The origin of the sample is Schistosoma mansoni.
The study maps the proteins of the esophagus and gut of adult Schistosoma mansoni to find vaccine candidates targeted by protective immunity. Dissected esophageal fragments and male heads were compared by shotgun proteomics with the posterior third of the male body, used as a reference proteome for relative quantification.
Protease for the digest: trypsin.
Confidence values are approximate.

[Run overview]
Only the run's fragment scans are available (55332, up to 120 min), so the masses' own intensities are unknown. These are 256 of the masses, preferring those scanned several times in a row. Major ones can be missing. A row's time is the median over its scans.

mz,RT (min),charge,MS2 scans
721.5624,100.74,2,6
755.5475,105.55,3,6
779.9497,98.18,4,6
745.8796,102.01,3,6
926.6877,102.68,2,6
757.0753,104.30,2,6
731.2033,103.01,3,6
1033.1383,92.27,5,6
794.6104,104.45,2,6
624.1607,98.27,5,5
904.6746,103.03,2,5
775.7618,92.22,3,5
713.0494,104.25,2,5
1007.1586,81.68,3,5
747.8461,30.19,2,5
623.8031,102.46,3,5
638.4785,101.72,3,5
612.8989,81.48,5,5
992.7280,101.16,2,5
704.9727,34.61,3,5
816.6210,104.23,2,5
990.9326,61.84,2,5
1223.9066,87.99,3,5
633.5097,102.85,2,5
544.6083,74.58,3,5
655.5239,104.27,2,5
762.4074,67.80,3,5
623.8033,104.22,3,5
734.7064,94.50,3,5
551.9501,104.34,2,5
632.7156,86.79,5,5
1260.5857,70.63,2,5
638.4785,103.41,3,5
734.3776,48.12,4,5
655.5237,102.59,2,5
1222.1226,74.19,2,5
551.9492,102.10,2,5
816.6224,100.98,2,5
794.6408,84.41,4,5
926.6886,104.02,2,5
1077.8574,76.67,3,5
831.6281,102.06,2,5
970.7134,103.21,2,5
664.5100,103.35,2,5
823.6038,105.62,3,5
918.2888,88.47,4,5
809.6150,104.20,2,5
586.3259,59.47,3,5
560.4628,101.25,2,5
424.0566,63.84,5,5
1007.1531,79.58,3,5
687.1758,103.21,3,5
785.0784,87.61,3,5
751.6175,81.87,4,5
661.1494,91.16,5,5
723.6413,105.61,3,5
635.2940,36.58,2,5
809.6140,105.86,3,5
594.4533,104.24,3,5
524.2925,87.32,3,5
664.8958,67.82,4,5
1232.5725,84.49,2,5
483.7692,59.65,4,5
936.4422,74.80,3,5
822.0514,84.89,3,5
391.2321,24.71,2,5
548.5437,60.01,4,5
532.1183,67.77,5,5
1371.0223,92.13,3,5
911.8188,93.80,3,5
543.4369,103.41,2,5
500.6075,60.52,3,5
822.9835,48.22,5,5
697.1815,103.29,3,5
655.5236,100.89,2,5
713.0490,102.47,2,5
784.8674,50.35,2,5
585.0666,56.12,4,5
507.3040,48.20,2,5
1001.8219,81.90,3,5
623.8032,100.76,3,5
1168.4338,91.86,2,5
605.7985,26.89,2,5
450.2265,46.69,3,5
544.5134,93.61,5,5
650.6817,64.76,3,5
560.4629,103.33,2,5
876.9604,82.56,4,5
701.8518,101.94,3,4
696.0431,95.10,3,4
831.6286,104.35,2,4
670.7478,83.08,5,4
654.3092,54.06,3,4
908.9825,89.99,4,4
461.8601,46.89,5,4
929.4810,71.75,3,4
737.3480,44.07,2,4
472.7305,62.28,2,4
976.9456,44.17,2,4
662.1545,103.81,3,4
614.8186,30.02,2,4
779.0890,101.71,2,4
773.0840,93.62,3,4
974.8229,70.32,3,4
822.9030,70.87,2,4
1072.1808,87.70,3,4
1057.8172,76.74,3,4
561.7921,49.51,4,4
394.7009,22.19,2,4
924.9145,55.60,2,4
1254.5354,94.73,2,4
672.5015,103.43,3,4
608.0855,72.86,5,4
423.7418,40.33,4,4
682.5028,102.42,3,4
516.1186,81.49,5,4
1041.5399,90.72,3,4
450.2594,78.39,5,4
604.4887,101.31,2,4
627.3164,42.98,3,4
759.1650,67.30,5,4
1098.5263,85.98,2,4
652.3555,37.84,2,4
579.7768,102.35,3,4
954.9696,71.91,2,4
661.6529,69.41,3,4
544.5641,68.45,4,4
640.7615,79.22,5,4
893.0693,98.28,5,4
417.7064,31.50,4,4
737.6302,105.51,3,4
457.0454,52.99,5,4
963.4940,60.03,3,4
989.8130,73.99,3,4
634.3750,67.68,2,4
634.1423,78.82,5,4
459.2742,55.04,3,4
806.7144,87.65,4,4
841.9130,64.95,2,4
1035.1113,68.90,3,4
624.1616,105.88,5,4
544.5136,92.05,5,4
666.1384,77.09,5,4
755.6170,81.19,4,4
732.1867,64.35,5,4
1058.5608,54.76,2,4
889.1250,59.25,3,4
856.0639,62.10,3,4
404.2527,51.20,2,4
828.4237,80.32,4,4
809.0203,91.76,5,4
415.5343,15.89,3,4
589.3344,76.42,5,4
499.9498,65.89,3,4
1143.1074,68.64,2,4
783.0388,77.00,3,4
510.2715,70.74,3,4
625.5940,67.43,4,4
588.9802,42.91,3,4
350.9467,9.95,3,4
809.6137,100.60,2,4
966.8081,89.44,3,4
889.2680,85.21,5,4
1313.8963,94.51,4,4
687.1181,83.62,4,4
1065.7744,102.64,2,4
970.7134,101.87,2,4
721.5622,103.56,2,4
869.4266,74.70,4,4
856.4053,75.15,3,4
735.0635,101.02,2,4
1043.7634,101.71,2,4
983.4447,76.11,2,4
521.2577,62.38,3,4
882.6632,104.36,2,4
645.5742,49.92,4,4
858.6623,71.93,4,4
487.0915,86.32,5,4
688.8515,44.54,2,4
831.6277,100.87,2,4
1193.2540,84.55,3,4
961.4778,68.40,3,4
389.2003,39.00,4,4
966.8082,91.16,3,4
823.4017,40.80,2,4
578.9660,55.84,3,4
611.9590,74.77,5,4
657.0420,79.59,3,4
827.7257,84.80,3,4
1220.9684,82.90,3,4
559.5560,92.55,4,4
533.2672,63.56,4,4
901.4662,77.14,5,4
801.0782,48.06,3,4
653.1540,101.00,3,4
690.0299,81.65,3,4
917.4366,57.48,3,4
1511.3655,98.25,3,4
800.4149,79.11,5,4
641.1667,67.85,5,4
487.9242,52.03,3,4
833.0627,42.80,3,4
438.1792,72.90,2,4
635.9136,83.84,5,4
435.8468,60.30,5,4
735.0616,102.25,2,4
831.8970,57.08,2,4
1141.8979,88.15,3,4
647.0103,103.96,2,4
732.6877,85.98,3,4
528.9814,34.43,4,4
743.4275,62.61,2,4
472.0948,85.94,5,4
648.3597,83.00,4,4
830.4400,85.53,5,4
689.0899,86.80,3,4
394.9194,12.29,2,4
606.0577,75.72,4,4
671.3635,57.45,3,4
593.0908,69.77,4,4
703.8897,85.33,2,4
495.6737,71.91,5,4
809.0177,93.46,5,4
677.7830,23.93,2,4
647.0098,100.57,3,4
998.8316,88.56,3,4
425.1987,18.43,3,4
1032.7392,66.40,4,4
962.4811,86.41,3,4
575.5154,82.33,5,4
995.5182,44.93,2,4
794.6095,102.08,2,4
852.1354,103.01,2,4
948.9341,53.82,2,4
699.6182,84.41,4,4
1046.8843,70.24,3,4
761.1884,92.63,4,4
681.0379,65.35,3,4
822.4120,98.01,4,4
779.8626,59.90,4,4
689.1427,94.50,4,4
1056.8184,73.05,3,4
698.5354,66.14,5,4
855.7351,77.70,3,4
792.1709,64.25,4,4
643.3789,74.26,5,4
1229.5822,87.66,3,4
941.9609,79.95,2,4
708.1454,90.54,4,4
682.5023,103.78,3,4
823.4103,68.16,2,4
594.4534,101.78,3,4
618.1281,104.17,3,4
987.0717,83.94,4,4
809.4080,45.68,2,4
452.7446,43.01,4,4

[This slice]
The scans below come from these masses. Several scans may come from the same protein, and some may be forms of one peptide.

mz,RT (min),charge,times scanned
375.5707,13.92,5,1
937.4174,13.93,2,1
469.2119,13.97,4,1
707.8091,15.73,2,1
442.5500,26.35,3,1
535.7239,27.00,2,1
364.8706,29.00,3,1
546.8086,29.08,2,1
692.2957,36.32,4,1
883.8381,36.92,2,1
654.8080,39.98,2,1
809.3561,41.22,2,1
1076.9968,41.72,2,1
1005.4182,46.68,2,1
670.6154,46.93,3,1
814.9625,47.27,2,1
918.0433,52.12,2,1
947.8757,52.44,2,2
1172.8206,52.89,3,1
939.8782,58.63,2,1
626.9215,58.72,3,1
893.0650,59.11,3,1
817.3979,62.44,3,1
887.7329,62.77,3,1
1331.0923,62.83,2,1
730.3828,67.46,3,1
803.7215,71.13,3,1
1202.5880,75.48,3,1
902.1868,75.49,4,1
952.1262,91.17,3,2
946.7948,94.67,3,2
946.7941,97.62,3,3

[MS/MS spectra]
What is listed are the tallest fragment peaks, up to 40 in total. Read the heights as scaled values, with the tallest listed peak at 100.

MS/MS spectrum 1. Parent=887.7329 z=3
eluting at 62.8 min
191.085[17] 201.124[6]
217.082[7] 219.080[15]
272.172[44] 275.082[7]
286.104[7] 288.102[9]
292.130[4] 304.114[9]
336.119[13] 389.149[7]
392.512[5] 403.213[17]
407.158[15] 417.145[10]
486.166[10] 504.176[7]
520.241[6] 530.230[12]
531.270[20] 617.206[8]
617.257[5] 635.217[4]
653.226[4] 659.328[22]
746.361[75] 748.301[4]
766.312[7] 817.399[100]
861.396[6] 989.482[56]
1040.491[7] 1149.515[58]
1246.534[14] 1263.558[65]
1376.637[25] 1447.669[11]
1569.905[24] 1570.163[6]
Peak annotations:
ion	m/z
a2	191.085
internal SE	217.082
b2	219.080
y2	272.172
internal NC(cam)	275.082
internal SES-H2O	286.104
b3-H2O	288.102
internal GYA	292.130
internal SES	304.114
internal DGY	336.119
y3	403.213
internal DGYA	407.158
b4-H2O	417.145
b5-H2O	504.176
y4	531.270
b6-H2O	635.217
b6	653.226
y5	659.328
y6	746.361
b7-H2O	748.301
b7	766.312
y7	817.399
y9	989.482
y10	1149.515
y11-NH3	1246.534
y11	1263.558
y12	1376.637
y13	1447.669
Peptide matches:
1. SMSESMLIDGYALNC(cam)TAASQQMPR 99%

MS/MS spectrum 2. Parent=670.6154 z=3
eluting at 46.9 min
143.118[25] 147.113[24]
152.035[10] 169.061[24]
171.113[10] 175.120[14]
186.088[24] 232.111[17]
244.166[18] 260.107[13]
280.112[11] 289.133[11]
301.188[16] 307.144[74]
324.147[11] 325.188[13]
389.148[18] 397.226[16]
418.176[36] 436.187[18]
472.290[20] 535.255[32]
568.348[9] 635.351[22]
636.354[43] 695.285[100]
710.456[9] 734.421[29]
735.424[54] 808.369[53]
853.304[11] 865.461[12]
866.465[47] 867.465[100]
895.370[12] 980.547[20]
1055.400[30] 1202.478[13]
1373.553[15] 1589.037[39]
Peak annotations:
ion	m/z
y1	147.113
b2-NH3	169.061
b2	186.088
internal C(cam)V-CO	232.111
internal C(cam)V	260.107
y2-H2O	289.133
y2	307.144
internal WH	324.147
internal C(cam)VE	389.148
y3-H2O	418.176
y3	436.187
y4	535.255
y5	695.285
y6	808.369
b7	895.370
b8	1055.400
b9	1202.478
y10	1373.553
Peptide matches:
1. GQQWHEEC(cam)FLC(cam)VEC(cam)K 99%
Likely also present: SGTNLMVYPVTR, charge 2, m/z 669.35; its peaks: y1 175.120, y4 472.290, y5 635.351, y6 734.421, y7 865.461

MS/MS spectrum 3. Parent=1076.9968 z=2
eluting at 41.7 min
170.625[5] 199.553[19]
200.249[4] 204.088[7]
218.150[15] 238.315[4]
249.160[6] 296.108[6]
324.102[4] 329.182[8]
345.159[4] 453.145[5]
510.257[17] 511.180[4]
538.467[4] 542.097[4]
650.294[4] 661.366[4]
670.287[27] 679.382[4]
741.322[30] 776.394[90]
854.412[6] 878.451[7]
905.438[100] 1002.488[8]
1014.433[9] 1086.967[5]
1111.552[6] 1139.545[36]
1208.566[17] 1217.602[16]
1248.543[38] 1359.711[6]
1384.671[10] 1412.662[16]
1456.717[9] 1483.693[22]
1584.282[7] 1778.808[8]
Peak annotations:
ion	m/z
y2	218.150
a2	249.160
internal C(cam)Y-CO	296.108
internal C(cam)Y	324.102
y3-H2O	329.182
internal C(cam)LA	345.159
internal C(cam)YE	453.145
y4	510.257
b10(2+)	650.294
b5	661.366
y5	670.287
y6	741.322
b6	776.394
y7	854.412
b7	905.438
b8	1002.488
y8	1014.433
a9	1111.552
b9	1139.545
y10	1248.543
a11	1384.671
b11	1412.662
b12	1483.693
Peptide matches:
1. YILRDDEPHC(cam)LAC(cam)YEAK 99%

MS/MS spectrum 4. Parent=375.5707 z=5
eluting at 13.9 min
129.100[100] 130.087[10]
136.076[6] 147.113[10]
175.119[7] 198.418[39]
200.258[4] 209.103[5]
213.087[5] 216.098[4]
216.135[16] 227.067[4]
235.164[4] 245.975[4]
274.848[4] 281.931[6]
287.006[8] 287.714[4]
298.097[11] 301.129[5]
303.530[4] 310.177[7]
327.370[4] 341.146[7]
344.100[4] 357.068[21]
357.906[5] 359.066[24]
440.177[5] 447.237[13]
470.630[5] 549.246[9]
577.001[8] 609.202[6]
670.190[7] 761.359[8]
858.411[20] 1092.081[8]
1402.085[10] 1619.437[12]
Peak annotations:
ion	m/z
y1-NH3	130.087
immonium Y	136.076
y1	147.113
y2	310.177
y3	447.237
y6	761.359
y7	858.411
Peptide matches:
1. SC(cam)HNSSQSKPDQAHYK 90%

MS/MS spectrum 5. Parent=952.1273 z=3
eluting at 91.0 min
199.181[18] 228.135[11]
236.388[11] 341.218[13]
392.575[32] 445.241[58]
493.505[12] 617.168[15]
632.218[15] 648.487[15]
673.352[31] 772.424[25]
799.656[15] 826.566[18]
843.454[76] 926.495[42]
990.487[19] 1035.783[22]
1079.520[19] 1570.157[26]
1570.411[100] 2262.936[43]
Peak annotations:
ion	m/z
a2	199.181
b3	341.218
y5	445.241
y7	673.352
y8	772.424
y9	843.454
y10-CH4SO	926.495
y10	990.487
Peptide matches:
1. LINLDADM(ox)FSQMAVDALM(ox)AVEVSGGPK 30%
2. LINLDADMFSQM(ox)AVDALM(ox)AVEVSGGPK 30%
3. none of these 40%

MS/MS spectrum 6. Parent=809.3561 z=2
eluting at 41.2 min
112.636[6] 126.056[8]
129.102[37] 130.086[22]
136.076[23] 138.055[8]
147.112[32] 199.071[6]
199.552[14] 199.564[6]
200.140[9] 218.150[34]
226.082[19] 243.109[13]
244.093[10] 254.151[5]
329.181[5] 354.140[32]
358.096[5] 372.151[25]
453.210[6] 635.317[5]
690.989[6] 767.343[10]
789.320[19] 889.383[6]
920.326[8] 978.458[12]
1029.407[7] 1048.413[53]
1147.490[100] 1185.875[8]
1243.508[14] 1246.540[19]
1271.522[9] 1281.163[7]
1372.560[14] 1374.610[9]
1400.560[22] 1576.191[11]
Peak annotations:
ion	m/z
y1-H2O	129.102
y1-NH3	130.086
immonium Y	136.076
y1	147.112
y2-H2O	200.140
y2	218.150
b2-H2O	226.082
internal NQ	243.109
b2	244.093
b3-H2O	354.140
b3	372.151
b4-H2O	453.210
y6	789.320
y8	1048.413
y9	1147.490
a11	1372.560
y11	1374.610
b11	1400.560
Peptide matches:
1. ENQVVC(cam)VPC(cam)YEAK plus a sodium ion in place of a proton (+21.982 Da), site not determined 90%

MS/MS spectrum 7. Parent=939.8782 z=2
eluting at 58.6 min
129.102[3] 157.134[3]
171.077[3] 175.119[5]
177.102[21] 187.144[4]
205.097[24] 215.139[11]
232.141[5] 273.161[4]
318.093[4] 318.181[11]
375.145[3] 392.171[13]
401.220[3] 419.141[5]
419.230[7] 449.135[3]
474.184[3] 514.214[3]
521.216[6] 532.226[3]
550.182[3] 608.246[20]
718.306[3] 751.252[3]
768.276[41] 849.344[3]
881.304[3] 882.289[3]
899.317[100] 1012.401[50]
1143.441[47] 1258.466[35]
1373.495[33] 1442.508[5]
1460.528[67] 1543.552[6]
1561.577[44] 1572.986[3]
Peak annotations:
ion	m/z
y1	175.119
a2	177.102
internal LT-CO	187.144
b2	205.097
internal LT	215.139
y2	232.141
internal SDD	318.093
b3	318.181
y3-NH3	375.145
y3	392.171
b4-H2O	401.220
internal TSDD	419.141
b4	419.230
internal SDDM	449.135
y4	521.216
y5	608.246
b7-H2O	718.306
y6-NH3	751.252
y6	768.276
b8-H2O	849.344
y7-H2O	881.304
y7-NH3	882.289
y7	899.317
y8	1012.401
y9	1143.441
y10	1258.466
y11	1373.495
y12-H2O	1442.508
y12	1460.528
y13-H2O	1543.552
y13	1561.577
Peptide matches:
1. GFLTSDDMIMC(cam)SEC(cam)GR 99%

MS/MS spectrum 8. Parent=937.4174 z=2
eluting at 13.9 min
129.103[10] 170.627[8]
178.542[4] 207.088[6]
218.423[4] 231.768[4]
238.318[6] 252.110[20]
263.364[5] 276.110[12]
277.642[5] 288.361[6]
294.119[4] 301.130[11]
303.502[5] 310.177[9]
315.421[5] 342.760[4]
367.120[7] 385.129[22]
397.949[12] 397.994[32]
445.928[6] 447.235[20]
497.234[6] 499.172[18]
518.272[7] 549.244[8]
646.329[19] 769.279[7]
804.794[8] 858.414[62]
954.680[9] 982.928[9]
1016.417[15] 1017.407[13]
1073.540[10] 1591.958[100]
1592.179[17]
Same neutral mass as scan 4, in a different charge state and at about the same time. Recurring here: scan 4's y2, y3 and y7.
Peak annotations:
ion	m/z
y1-H2O	129.103
y2	310.177
b3-H2O	367.120
b3	385.129
y3	447.235
b4	499.172
y4	518.272
internal PDQAH	549.244
y5	646.329
y7	858.414
b9	1016.417
y9	1073.540
Peptide matches:
1. SC(cam)HNSSQSKPDQAHYK 99%

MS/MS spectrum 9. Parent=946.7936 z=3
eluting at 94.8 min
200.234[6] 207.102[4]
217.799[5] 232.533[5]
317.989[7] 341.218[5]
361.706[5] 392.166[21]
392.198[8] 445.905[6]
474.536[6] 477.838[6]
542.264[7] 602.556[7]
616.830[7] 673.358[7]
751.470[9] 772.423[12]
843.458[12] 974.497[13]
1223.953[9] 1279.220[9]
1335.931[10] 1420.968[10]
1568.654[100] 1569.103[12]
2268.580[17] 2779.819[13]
Peak annotations:
ion	m/z
b3	341.218
y7	673.358
y8	772.423
y9	843.458
y10	974.497
Peptide matches:
1. LINLDADM(ox)FSQMAVDALMAVEVSGGPK 30%
2. LINLDADMFSQM(ox)AVDALMAVEVSGGPK 30%
3. none of these 40%

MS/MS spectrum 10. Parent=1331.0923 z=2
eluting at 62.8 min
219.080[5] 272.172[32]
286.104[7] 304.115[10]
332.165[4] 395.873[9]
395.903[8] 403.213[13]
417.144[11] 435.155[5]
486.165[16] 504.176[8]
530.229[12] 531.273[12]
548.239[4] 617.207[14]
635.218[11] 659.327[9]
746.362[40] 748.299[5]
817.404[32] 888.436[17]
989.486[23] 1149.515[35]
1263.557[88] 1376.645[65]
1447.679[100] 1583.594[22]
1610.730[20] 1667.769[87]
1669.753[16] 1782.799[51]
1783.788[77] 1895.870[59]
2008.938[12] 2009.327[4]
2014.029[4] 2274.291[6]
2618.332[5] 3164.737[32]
Same neutral mass as scan 1, in a different charge state and at about the same time. The peaks in common include scan 1's y5, y6, y7, y9, y10, y11, y12 and y13.
Peak annotations:
ion	m/z
b2	219.080
y2	272.172
internal SES-H2O	286.104
internal SES	304.115
internal SML	332.165
y3	403.213
b4-H2O	417.144
b4	435.155
b5-H2O	504.176
y4	531.273
b6-H2O	635.218
y5	659.327
y6	746.362
b7-H2O	748.299
y7	817.404
y8	888.436
y9	989.486
y10	1149.515
y11	1263.557
y12	1376.645
y13	1447.679
y14	1610.730
y15	1667.769
y16	1782.799
y16+i	1783.788
y17	1895.870
y18	2008.938
Peptide matches:
1. SMSESMLIDGYALNC(cam)TAASQQMPR 99%

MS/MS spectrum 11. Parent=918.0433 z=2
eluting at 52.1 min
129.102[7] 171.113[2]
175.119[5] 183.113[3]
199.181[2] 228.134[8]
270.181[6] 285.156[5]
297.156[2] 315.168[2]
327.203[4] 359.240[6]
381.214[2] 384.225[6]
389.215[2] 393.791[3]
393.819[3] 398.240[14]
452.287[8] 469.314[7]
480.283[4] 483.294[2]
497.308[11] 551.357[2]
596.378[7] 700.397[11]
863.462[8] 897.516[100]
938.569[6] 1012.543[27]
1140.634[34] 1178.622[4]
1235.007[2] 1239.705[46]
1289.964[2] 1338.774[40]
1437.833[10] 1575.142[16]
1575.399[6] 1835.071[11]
Peak annotations:
ion	m/z
b2	171.113
y1	175.119
internal VQ	228.134
b3	270.181
internal GVQ	285.156
internal PAQ	297.156
internal VQV	327.203
y3	359.240
b4-NH3	381.214
internal GVQV	384.225
b4	398.240
a5	469.314
b5-NH3	480.283
b5	497.308
b6	596.378
y8	897.516
b9	938.569
y9	1012.543
y10	1140.634
y11	1239.705
y12	1338.774
y13	1437.833
parent	1835.071
Peptide matches:
1. LGVQVVVKDPAQLEAIR 99%

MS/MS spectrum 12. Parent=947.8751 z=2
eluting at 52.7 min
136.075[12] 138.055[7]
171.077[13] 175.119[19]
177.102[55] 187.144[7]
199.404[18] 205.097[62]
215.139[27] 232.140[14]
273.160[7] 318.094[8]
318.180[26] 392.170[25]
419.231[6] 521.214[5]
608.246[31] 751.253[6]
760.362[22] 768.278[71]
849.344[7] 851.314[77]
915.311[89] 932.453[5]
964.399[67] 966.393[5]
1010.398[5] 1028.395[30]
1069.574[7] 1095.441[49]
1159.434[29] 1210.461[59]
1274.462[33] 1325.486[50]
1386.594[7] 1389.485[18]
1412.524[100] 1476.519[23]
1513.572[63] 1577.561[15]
Relative to scan 7, the neutral mass is about 15.99 Da heavier. Recurring here: scan 7's b3, b4, y1, y2, y3, y4, y5 and y6. Shifted by that mass: that scan's y7 to 915.311, y8 to 1028.395, y9 to 1159.434, y10 to 1274.462, y11 to 1389.485.
Peak annotations:
ion	m/z
y1	175.119
a2	177.102
internal LT-CO	187.144
b2	205.097
internal LT	215.139
y2	232.140
internal SDD	318.094
b3	318.180
y3	392.170
b4	419.231
y4	521.214
y5	608.246
y6-NH3	751.253
y6	768.278
b8-H2O	849.344
y7-CH4SO	851.314
y7	915.311
y8-CH4SO	964.399
y8	1028.395
y9-CH4SO	1095.441
y9	1159.434
y10-CH4SO	1210.461
y10	1274.462
y11-CH4SO	1325.486
y11	1389.485
y12-CH4SO	1412.524
y12	1476.519
y13-CH4SO	1513.572
y13	1577.561
Peptide matches:
1. GFLTSDDMIM(ox)C(cam)SEC(cam)GR 99%

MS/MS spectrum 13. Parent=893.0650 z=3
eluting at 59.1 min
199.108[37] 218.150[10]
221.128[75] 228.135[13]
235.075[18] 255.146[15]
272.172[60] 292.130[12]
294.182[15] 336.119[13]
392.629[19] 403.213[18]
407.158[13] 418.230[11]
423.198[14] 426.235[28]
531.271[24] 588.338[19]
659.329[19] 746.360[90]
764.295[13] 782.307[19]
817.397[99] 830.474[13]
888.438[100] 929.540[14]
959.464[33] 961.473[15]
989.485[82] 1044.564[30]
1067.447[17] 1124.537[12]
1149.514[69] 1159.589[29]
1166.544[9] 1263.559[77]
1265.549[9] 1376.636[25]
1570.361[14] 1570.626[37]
Relative to scan 1, this peptide measures about 16.00 Da heavier. The peaks in common include scan 1's y4, y5, y6, y7, y9, y10, y11 and y12. Shifted by that mass: scan 1's b2 to 235.075, b7 to 782.307.
Peak annotations:
ion	m/z
internal LN	228.135
b2	235.075
y2-NH3	255.146
y2	272.172
internal GYA	292.130
internal DGY	336.119
y3	403.213
internal DGYA	407.158
y4	531.271
y5	659.329
y6	746.360
b7-H2O	764.295
b7	782.307
y7	817.397
y8	888.438
y9	989.485
b10	1067.447
y10	1149.514
y11	1263.559
y12	1376.636
Peptide matches:
1. SM(ox)SESMLIDGYALNC(cam)TAASQQMPR 90%
2. SMSESM(ox)LIDGYALNC(cam)TAASQQMPR 5%

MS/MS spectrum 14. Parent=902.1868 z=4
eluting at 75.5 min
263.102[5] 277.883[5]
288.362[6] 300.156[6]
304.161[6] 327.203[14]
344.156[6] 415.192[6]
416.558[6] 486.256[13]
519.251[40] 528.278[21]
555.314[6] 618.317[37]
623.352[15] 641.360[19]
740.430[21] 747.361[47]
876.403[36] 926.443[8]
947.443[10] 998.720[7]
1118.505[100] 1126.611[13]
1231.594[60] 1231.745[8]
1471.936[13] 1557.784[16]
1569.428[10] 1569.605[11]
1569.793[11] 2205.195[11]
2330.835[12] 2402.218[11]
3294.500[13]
Peak annotations:
ion	m/z
internal FD	263.102
internal LAD	300.156
y2	304.161
internal PTK	327.203
internal TGGQ	344.156
b5	415.192
y4	519.251
b6	528.278
y5	618.317
b7-H2O	623.352
b7	641.360
b8	740.430
y6	747.361
y7	876.403
y8	947.443
y10	1118.505
b12	1126.611
y11	1231.594
y14	1557.784
Peptide matches:
1. ATGGQLIVSLADMEGDEVFDPTKLGNAEEVSQER 90%

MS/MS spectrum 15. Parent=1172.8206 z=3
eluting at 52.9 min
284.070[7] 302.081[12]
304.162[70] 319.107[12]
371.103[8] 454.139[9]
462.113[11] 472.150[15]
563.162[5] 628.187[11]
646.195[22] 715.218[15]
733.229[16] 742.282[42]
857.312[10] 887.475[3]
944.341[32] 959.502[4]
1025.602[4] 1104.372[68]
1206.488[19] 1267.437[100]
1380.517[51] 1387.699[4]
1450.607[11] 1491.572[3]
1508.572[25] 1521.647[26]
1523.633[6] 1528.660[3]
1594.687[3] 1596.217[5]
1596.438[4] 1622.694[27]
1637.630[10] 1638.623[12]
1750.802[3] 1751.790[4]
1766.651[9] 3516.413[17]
Peak annotations: none made
Peptide matches: no confident match

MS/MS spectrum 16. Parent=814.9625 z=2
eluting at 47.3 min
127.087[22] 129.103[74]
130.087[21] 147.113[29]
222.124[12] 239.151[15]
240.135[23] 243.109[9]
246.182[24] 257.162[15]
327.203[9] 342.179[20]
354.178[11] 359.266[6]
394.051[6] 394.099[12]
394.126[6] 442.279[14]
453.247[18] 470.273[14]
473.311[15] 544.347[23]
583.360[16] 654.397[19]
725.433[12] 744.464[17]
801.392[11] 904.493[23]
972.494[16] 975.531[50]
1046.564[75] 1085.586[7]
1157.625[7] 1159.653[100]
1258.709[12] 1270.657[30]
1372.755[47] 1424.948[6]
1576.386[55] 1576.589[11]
Peak annotations:
ion	m/z
y1-H2O	129.103
y1-NH3	130.087
y1	147.113
b2-H2O	239.151
b2-NH3	240.135
internal QN	243.109
y2	246.182
b2	257.162
internal NVL	327.203
internal QNV	342.179
b3-NH3	354.178
y3	359.266
a4	442.279
b4-NH3	453.247
b4	470.273
y4	473.311
y5	544.347
b5	583.360
b6	654.397
b7	725.433
y7	744.464
y8	904.493
b9	972.494
y9	975.531
y10	1046.564
b10	1085.586
y11	1159.653
b12	1270.657
y13	1372.755
Peptide matches:
1. KQNVLAAC(cam)SIANIVK 99%

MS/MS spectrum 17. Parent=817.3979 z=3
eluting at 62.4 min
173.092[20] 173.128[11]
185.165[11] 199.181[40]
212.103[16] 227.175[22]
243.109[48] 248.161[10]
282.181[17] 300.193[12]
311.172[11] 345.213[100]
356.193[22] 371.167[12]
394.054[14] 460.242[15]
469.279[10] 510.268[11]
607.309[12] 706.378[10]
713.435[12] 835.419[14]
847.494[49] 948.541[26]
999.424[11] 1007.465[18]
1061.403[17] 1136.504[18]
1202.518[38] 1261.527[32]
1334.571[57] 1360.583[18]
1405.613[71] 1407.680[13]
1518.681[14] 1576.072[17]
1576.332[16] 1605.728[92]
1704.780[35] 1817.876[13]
Peak annotations: none made
Peptide matches: no confident match

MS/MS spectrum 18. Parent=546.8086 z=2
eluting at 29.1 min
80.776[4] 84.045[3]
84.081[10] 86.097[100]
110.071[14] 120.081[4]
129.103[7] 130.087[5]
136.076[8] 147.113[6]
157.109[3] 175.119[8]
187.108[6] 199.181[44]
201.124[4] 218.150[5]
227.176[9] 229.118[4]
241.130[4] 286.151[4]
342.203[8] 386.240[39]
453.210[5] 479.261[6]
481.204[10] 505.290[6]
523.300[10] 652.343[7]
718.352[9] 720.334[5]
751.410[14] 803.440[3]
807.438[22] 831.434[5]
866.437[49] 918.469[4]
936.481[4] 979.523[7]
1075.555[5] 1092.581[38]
Peak annotations:
ion	m/z
immonium E-H2O	84.045
immonium K-NH3	84.081
immonium L/I	86.097
immonium H	110.071
y1-H2O	129.103
y1-NH3	130.087
y1	147.113
a2	199.181
y2-NH3	201.124
y2	218.150
b2	227.176
internal LD	229.118
b3	342.203
y4	386.240
internal DVEH	481.204
y5	523.300
y6	652.343
y7	751.410
y8	866.437
y9	979.523
Peptide matches:
1. LLDVEHPAAK 99%
Likely also present: REPTSFISR, charge 2, m/z 546.79; its peaks: y1 175.119, b2 286.151, b6 718.352, y7 807.438, b7 831.434, b8 918.469, y8 936.481

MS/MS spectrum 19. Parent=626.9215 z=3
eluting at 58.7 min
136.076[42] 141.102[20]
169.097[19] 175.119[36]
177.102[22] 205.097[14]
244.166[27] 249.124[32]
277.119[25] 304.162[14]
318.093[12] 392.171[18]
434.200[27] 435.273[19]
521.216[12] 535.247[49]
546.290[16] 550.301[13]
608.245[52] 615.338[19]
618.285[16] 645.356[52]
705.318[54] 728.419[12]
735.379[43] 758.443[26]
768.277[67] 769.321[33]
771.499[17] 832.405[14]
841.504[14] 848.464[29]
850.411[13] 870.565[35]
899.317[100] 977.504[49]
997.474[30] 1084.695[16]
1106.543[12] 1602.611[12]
Same neutral mass as scan 7, in a different charge state and at about the same time. The peaks in common include scan 7's b2, y1, y3, y4, y5, y6 and y7.
Peak annotations:
ion	m/z
y1	175.119
a2	177.102
b2	205.097
internal SDD	318.093
y3	392.171
y4	521.216
y5	608.245
y6	768.277
y7	899.317
Peptide matches:
1. GFLTSDDMIMC(cam)SEC(cam)GR 90%
Likely also present: IHHNILLSETPAEYQIVIEER, charge 4, m/z 626.83; its peaks: y2 304.162, y4 546.290, b5 615.338, y5 645.356, b6 728.419, y6 758.443, b7 841.504

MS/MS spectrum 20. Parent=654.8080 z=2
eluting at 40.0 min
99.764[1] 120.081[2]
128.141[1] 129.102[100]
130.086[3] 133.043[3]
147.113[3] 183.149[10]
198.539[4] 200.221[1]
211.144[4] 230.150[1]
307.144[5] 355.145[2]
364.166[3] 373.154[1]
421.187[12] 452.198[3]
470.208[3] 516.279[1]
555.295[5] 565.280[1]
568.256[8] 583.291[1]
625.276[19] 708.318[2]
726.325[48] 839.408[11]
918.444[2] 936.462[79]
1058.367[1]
Peak annotations:
ion	m/z
immonium F	120.081
y1-H2O	129.102
y1-NH3	130.086
immonium C(cam)	133.043
y1	147.113
internal PI-CO	183.149
internal PI	211.144
internal TK	230.150
y2	307.144
b3-H2O	355.145
y3	364.166
b3	373.154
y4	421.187
b4-H2O	452.198
b4	470.208
internal PITGF	516.279
a5	555.295
b5-H2O	565.280
y5	568.256
b5	583.291
y6	625.276
y7-H2O	708.318
y7	726.325
y8	839.408
y9-H2O	918.444
y9	936.462
Peptide matches:
1. C(pyrocam)TKPITGFGGC(cam)K 70%
2. none of these 30%

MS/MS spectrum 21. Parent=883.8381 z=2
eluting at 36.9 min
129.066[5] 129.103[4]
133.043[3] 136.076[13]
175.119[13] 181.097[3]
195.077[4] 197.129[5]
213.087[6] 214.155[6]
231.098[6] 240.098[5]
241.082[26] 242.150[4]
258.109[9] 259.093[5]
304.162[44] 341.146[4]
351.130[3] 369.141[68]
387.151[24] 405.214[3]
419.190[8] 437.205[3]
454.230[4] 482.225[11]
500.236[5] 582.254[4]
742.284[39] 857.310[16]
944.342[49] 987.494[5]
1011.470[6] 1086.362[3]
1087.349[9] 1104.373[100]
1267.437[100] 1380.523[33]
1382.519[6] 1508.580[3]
Peak annotations:
ion	m/z
immonium C(cam)	133.043
immonium Y	136.076
y1	175.119
internal QL-CO	214.155
a2	231.098
internal EQ-H2O	240.098
b2-H2O	241.082
internal QL	242.150
internal EQ	258.109
b2	259.093
y2	304.162
b3-H2O	369.141
b3	387.151
internal QLY	405.214
y3	419.190
b4-H2O	482.225
b4	500.236
y4	582.254
y5	742.284
y6	857.310
y7	944.342
y8-H2O	1086.362
y8-NH3	1087.349
y8	1104.373
y9	1267.437
y10	1380.523
y11	1508.580
Peptide matches:
1. EEQLYC(cam)SDC(cam)YDER 99%

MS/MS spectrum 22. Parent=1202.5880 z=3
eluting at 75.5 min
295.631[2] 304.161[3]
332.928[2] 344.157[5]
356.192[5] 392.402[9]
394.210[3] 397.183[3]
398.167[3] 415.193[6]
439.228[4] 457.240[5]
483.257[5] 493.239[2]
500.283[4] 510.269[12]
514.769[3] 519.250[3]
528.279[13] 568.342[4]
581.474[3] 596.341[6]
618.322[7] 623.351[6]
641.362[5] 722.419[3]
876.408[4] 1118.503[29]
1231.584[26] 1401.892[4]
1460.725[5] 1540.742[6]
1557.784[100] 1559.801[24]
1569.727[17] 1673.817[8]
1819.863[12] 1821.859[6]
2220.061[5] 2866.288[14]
The same neutral mass as scan 14, at another charge and at about the same time. The peaks in common include that scan's b7, y2, y4, y5, y7, y10, y11 and y14.
Peak annotations:
ion	m/z
y2	304.161
internal TGGQ	344.157
internal GGQL	356.192
b5-H2O	397.183
b5-NH3	398.167
b5	415.193
a6	500.283
b6-H2O	510.269
y4	519.250
b6	528.279
y5	618.322
b7-H2O	623.351
b7	641.362
b8-H2O	722.419
y7	876.408
y10	1118.503
y11	1231.584
y13	1460.725
b16-H2O	1540.742
y14	1557.784
y16	1819.863
y20	2220.061
y26	2866.288
Peptide matches:
1. ATGGQLIVSLADMEGDEVFDPTKLGNAEEVSQER 90%

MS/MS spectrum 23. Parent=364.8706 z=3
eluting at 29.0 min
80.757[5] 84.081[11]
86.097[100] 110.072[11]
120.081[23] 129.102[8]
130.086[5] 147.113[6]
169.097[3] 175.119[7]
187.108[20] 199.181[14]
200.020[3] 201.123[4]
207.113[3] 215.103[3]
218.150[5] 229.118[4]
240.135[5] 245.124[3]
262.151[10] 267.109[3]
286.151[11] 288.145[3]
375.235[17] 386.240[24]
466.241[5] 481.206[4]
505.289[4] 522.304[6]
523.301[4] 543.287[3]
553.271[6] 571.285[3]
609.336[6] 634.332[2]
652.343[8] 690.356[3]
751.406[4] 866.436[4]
Same neutral mass as scan 18, at another charge and at about the same time. The peaks in common include that scan's y1, y2, y4, y5, y6, y7 and y8.
Peak annotations:
ion	m/z
immonium K-NH3	84.081
immonium L/I	86.097
immonium H	110.072
y1-H2O	129.102
y1-NH3	130.086
y1	147.113
internal PA	169.097
internal DV-CO	187.108
a2	199.181
y2-NH3	201.123
internal DV	215.103
y2	218.150
internal LD	229.118
internal PAA	240.135
y5(2+)	262.151
internal EH	267.109
y4	386.240
internal DVEH	481.206
y5	523.301
y6-H2O	634.332
y6	652.343
y7	751.406
y8	866.436
Peptide matches:
1. LLDVEHPAAK 90%
Likely also present: REPTSFISR, charge 3, m/z 364.87; its peaks: y1 175.119, b2 286.151, y3 375.235, y4 522.304, b5 571.285, y5 609.336

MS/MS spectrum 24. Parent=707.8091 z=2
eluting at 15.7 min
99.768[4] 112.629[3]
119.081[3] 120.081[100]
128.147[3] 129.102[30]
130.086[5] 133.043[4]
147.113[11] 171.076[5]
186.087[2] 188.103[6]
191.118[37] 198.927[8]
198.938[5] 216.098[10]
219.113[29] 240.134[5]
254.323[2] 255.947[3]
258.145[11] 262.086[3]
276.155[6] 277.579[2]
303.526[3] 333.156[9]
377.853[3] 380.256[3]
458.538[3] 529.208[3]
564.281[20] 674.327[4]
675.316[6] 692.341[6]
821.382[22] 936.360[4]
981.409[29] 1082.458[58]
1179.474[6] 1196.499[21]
Peak annotations:
ion	m/z
immonium F	120.081
y1-H2O	129.102
y1-NH3	130.086
immonium C(cam)	133.043
y1	147.113
internal AN	186.087
internal NT-CO	188.103
a2	191.118
internal NT	216.098
b2	219.113
y2-H2O	258.145
internal TC(cam)	262.086
y2	276.155
b3	333.156
y4	564.281
y5-H2O	674.327
y5-NH3	675.316
y5	692.341
y6	821.382
y7	981.409
y8	1082.458
y9-NH3	1179.474
y9	1196.499
Peptide matches:
1. FANTC(cam)EQC(cam)KEK 99%

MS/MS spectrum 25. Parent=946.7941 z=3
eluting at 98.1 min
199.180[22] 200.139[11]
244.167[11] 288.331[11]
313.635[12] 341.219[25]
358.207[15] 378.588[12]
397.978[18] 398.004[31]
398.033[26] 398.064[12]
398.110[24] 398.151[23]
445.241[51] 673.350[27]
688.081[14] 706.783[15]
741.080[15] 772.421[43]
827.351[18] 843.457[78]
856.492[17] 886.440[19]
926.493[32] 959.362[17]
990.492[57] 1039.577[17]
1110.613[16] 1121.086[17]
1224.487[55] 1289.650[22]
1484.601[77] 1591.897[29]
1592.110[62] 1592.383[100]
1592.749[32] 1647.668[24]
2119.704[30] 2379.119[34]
Peak annotations:
ion	m/z
a2	199.180
y2	244.167
b3	341.219
y4	358.207
y5	445.241
y7	673.350
y8	772.421
y9	843.457
b8	886.440
y10-CH4SO	926.493
y10	990.492
y11-CH4SO	1039.577
y12-CH4SO	1110.613
y13	1289.650
Peptide matches:
1. LINLDADMFSQMAVDALM(ox)AVEVSGGPK 90%

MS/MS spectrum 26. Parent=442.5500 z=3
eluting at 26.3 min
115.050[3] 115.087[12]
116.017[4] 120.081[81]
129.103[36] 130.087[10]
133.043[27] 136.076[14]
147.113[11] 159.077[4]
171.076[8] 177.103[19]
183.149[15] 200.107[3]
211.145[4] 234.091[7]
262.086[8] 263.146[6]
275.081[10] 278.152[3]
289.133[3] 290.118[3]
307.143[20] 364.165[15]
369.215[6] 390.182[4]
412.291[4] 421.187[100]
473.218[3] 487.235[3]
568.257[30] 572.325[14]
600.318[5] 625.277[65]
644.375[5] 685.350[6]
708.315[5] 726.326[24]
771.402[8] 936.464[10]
Peak annotations:
ion	m/z
internal GG	115.050
immonium F	120.081
y1-H2O	129.103
y1-NH3	130.087
a1	133.043
y1	147.113
internal TG	159.077
internal PI-CO	183.149
internal PI	211.145
a2	234.091
b2	262.086
internal GGC(cam)	275.081
y2-H2O	289.133
y2-NH3	290.118
y2	307.143
y3	364.165
internal PITG	369.215
b3	390.182
y4	421.187
b4	487.235
y5	568.257
a5	572.325
b5	600.318
y6	625.277
y7-H2O	708.315
y7	726.326
y9	936.464
Peptide matches:
1. C(cam)TKPITGFGGC(cam)K 99%

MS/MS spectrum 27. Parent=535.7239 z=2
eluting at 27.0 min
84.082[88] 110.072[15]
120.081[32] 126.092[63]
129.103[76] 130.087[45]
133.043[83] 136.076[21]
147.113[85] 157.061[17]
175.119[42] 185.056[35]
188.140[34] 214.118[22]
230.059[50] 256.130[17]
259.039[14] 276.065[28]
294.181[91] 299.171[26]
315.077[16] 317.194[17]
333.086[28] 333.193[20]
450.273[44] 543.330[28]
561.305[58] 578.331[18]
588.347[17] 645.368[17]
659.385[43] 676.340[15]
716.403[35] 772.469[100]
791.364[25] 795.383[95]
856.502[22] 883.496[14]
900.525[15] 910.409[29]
Peak annotations:
ion	m/z
immonium K-NH3	84.082
immonium F	120.081
y1-H2O	129.103
y1-NH3	130.087
a1	133.043
y1	147.113
b2	276.065
y2	294.181
b3-H2O	315.077
b3	333.086
y4	450.273
y5-NH3	561.305
y5	578.331
y7	795.383
y8	910.409
Peptide matches:
1. C(cam)DGC(cam)QGVFK 99%

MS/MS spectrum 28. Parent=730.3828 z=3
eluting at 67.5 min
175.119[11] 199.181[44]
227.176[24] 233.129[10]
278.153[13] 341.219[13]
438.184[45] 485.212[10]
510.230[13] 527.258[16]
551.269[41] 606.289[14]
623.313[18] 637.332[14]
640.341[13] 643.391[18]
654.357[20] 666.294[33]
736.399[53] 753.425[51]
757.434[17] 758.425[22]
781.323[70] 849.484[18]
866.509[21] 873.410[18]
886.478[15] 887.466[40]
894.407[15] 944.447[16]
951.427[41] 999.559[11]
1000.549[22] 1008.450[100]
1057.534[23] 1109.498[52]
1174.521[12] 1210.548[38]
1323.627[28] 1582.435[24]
Peak annotations:
ion	m/z
a2	199.181
b2	227.176
y2	278.153
b3	341.219
y3	438.184
y4	551.269
b7-NH3	637.332
b7	654.357
y5	666.294
b8-NH3	736.399
b8	753.425
y6	781.323
b9-NH3	849.484
b9	866.509
y7	894.407
y8	951.427
y9	1008.450
y10	1109.498
y11	1210.548
y12	1323.627
Peptide matches:
1. ILNAGANVILTTGGIDDLC(cam)MK 99%

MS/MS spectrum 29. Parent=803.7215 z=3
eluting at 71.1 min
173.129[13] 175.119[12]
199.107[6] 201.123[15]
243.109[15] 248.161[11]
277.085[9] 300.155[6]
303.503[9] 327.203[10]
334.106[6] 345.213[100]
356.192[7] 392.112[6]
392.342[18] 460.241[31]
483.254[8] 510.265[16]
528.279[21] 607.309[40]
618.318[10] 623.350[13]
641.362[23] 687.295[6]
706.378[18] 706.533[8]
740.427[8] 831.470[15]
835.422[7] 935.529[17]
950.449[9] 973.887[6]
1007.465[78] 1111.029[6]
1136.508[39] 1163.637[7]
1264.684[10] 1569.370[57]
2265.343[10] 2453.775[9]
Relative to scan 14, the neutral mass is about 1196.58 Da lighter. Shared peaks include that scan's b6, b7 and b8.
Peak annotations:
ion	m/z
internal SL-CO	173.129
internal PT	199.107
internal SL	201.123
internal GGQ	243.109
y2	248.161
internal M(ox)E	277.085
internal LAD	300.155
y3-H2O	327.203
internal ADM(ox)	334.106
y3	345.213
internal GGQL	356.192
internal DM(ox)E	392.112
y4	460.241
b6-H2O	510.265
b6	528.279
y5	607.309
b7-H2O	623.350
b7	641.362
y6	706.378
b8	740.427
y7	835.422
y8	950.449
y9	1007.465
y10	1136.508
Peptide matches:
1. ATGGQLIVSLADM(ox)EGDEVFDPTK 99%

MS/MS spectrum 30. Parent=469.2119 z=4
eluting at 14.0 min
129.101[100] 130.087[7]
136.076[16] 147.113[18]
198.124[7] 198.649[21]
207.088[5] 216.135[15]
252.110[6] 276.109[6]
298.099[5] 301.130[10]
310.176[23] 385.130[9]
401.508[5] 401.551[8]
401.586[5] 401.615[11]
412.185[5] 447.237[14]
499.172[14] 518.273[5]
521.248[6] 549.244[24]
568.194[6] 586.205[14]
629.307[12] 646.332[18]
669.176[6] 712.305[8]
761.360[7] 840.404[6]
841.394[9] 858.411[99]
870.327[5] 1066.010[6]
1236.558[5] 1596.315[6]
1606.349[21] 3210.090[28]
The same neutral mass as scan 4, in a different charge state and at about the same time. The peaks in common include that scan's y1, y2, y3, y6 and y7.
Peak annotations:
ion	m/z
y1-NH3	130.087
immonium Y	136.076
y1	147.113
internal SK-H2O	198.124
internal SK	216.135
internal HN	252.110
internal C(cam)H	298.099
internal HY	301.130
y2	310.176
b3	385.130
internal PDQA	412.185
y3	447.237
b4	499.172
y4	518.273
internal PDQAH	549.244
b5-H2O	568.194
b5	586.205
y5-NH3	629.307
y5	646.332
internal PDQAHY	712.305
y6	761.360
y7-H2O	840.404
y7	858.411
Peptide matches:
1. SC(cam)HNSSQSKPDQAHYK 99%

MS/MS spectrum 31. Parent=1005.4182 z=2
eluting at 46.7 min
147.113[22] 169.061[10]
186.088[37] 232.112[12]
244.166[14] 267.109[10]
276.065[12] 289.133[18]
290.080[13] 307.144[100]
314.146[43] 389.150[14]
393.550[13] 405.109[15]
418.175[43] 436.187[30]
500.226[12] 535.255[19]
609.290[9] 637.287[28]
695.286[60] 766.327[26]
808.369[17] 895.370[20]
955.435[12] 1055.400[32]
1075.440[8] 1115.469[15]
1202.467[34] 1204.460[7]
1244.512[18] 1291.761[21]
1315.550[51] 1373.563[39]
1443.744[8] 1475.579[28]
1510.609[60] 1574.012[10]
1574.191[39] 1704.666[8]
The same neutral mass as scan 2, in a different charge state and at about the same time. Shared peaks include that scan's b9, y1, y2, y3, y4, y5, y6 and y10.
Peak annotations:
ion	m/z
y1	147.113
b2-NH3	169.061
b2	186.088
internal HE	267.109
y2-H2O	289.133
internal EC(cam)	290.080
y2	307.144
b3	314.146
internal C(cam)VE	389.150
y3-H2O	418.175
y3	436.187
b4	500.226
y4	535.255
a5	609.290
b5	637.287
y5	695.286
b6	766.327
y6	808.369
b7	895.370
y7	955.435
b8	1055.400
y8	1115.469
b9	1202.467
y9	1244.512
b10	1315.550
y10	1373.563
b11	1475.579
y11	1510.609
Peptide matches:
1. GQQWHEEC(cam)FLC(cam)VEC(cam)K 99%

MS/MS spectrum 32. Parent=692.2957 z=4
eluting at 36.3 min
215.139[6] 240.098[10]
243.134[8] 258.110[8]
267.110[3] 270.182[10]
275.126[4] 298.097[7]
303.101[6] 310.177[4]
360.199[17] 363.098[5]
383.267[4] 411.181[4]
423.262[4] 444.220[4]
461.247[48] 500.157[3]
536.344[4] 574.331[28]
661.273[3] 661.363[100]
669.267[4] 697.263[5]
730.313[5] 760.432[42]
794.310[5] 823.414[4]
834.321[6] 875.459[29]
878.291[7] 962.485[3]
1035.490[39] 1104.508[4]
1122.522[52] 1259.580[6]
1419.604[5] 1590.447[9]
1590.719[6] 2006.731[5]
Peak annotations:
ion	m/z
internal LT	215.139
internal EQ-H2O	240.098
internal EQ	258.110
internal EH	267.110
internal HH	275.126
internal C(cam)H	298.097
b2	303.101
y3	360.199
internal SC(cam)D	363.098
y4-NH3	444.220
y4	461.247
internal HSC(cam)D	500.157
y5	574.331
y6	661.363
a5	669.267
b5	697.263
y7	760.432
b6	834.321
y8	875.459
y9	1035.490
y10-H2O	1104.508
y10	1122.522
y11	1259.580
y12	1419.604
b16	2006.731
Peptide matches:
1. (ac)-MEQEHHTGHFAC(cam)HSC(cam)DVSLTGQR 99%

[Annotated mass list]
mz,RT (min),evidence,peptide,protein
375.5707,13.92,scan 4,SC(cam)HNSSQSKPDQAHYK,a variant or close relative of TCP-1A
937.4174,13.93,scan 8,SC(cam)HNSSQSKPDQAHYK,a variant or close relative of TCP-1A
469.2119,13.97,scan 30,SC(cam)HNSSQSKPDQAHYK,a variant or close relative of TCP-1A
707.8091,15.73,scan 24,FANTC(cam)EQC(cam)KEK,LIMPETin (B1AAM6)
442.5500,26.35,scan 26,C(cam)TKPITGFGGC(cam)K,LIMPETin (B1AAM6)
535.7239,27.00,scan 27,C(cam)DGC(cam)QGVFK,LIMPETin (B1AAM6)
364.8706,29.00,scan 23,LLDVEHPAAK,TCP-1A
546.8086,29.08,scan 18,LLDVEHPAAK,TCP-1A
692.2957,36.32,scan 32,(ac)-MEQEHHTGHFAC(cam)HSC(cam)DVSLTGQR,LIMPETin (B1AAM6)
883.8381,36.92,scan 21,EEQLYC(cam)SDC(cam)YDER,LIMPETin (B1AAM6)
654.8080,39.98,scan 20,C(pyrocam)TKPITGFGGC(cam)K (uncertain),"LIMPETin (B1AAM6), if the peptide is right"
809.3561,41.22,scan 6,"ENQVVC(cam)VPC(cam)YEAK, carrying a sodium ion in place of a proton (+21.982 Da) at an undetermined site",LIMPETin (B1AAM6)
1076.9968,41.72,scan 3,YILRDDEPHC(cam)LAC(cam)YEAK,LIMPETin (B1AAM6)
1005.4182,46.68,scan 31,GQQWHEEC(cam)FLC(cam)VEC(cam)K,LIMPETin (B1AAM6)
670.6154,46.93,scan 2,GQQWHEEC(cam)FLC(cam)VEC(cam)K,LIMPETin (B1AAM6)
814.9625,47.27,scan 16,KQNVLAAC(cam)SIANIVK,a variant or close relative of TCP-1A
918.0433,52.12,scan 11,LGVQVVVKDPAQLEAIR,TCP-1A
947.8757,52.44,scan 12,GFLTSDDMIM(ox)C(cam)SEC(cam)GR,LIMPETin (B1AAM6)
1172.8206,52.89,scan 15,unknown,-
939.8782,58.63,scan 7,GFLTSDDMIMC(cam)SEC(cam)GR,LIMPETin (B1AAM6)
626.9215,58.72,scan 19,GFLTSDDMIMC(cam)SEC(cam)GR,LIMPETin (B1AAM6)
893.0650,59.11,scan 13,SM(ox)SESMLIDGYALNC(cam)TAASQQMPR (site uncertain),TCP-1A
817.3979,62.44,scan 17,unknown,-
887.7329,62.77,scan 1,SMSESMLIDGYALNC(cam)TAASQQMPR,TCP-1A
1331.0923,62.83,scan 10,SMSESMLIDGYALNC(cam)TAASQQMPR,TCP-1A
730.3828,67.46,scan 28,ILNAGANVILTTGGIDDLC(cam)MK,TCP-1A
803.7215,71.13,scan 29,ATGGQLIVSLADM(ox)EGDEVFDPTK,TCP-1A
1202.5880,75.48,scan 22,ATGGQLIVSLADMEGDEVFDPTKLGNAEEVSQER,TCP-1A
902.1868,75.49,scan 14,ATGGQLIVSLADMEGDEVFDPTKLGNAEEVSQER,TCP-1A
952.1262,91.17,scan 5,LINLDADM(ox)FSQMAVDALM(ox)AVEVSGGPK (only a guess),"TCP-1A, if the peptide is right"
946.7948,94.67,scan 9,LINLDADM(ox)FSQMAVDALMAVEVSGGPK (only a guess),"TCP-1A, if the peptide is right"
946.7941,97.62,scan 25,LINLDADMFSQMAVDALM(ox)AVEVSGGPK,TCP-1A

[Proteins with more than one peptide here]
- Scans 1, 4, 8, 10, 11, 13, 14, 16, 18, 22, 23, 25, 28, 29 and 30: 9 peptides of T-complex protein 1 subunit alpha (TCP-1A, Q94757) or of its close relatives. Scans 5 and 9 may belong here too.
- Scans 2, 3, 6, 7, 12, 19, 21, 24, 26, 27, 31 and 32: 9 peptides of LIMPETin (B1AAM6). These scans cover residues 275-325, 363-375, 380-388, 398-412, 424-436, 503-514 and 541-556 of its 556 residues. Scan 20 may belong here too.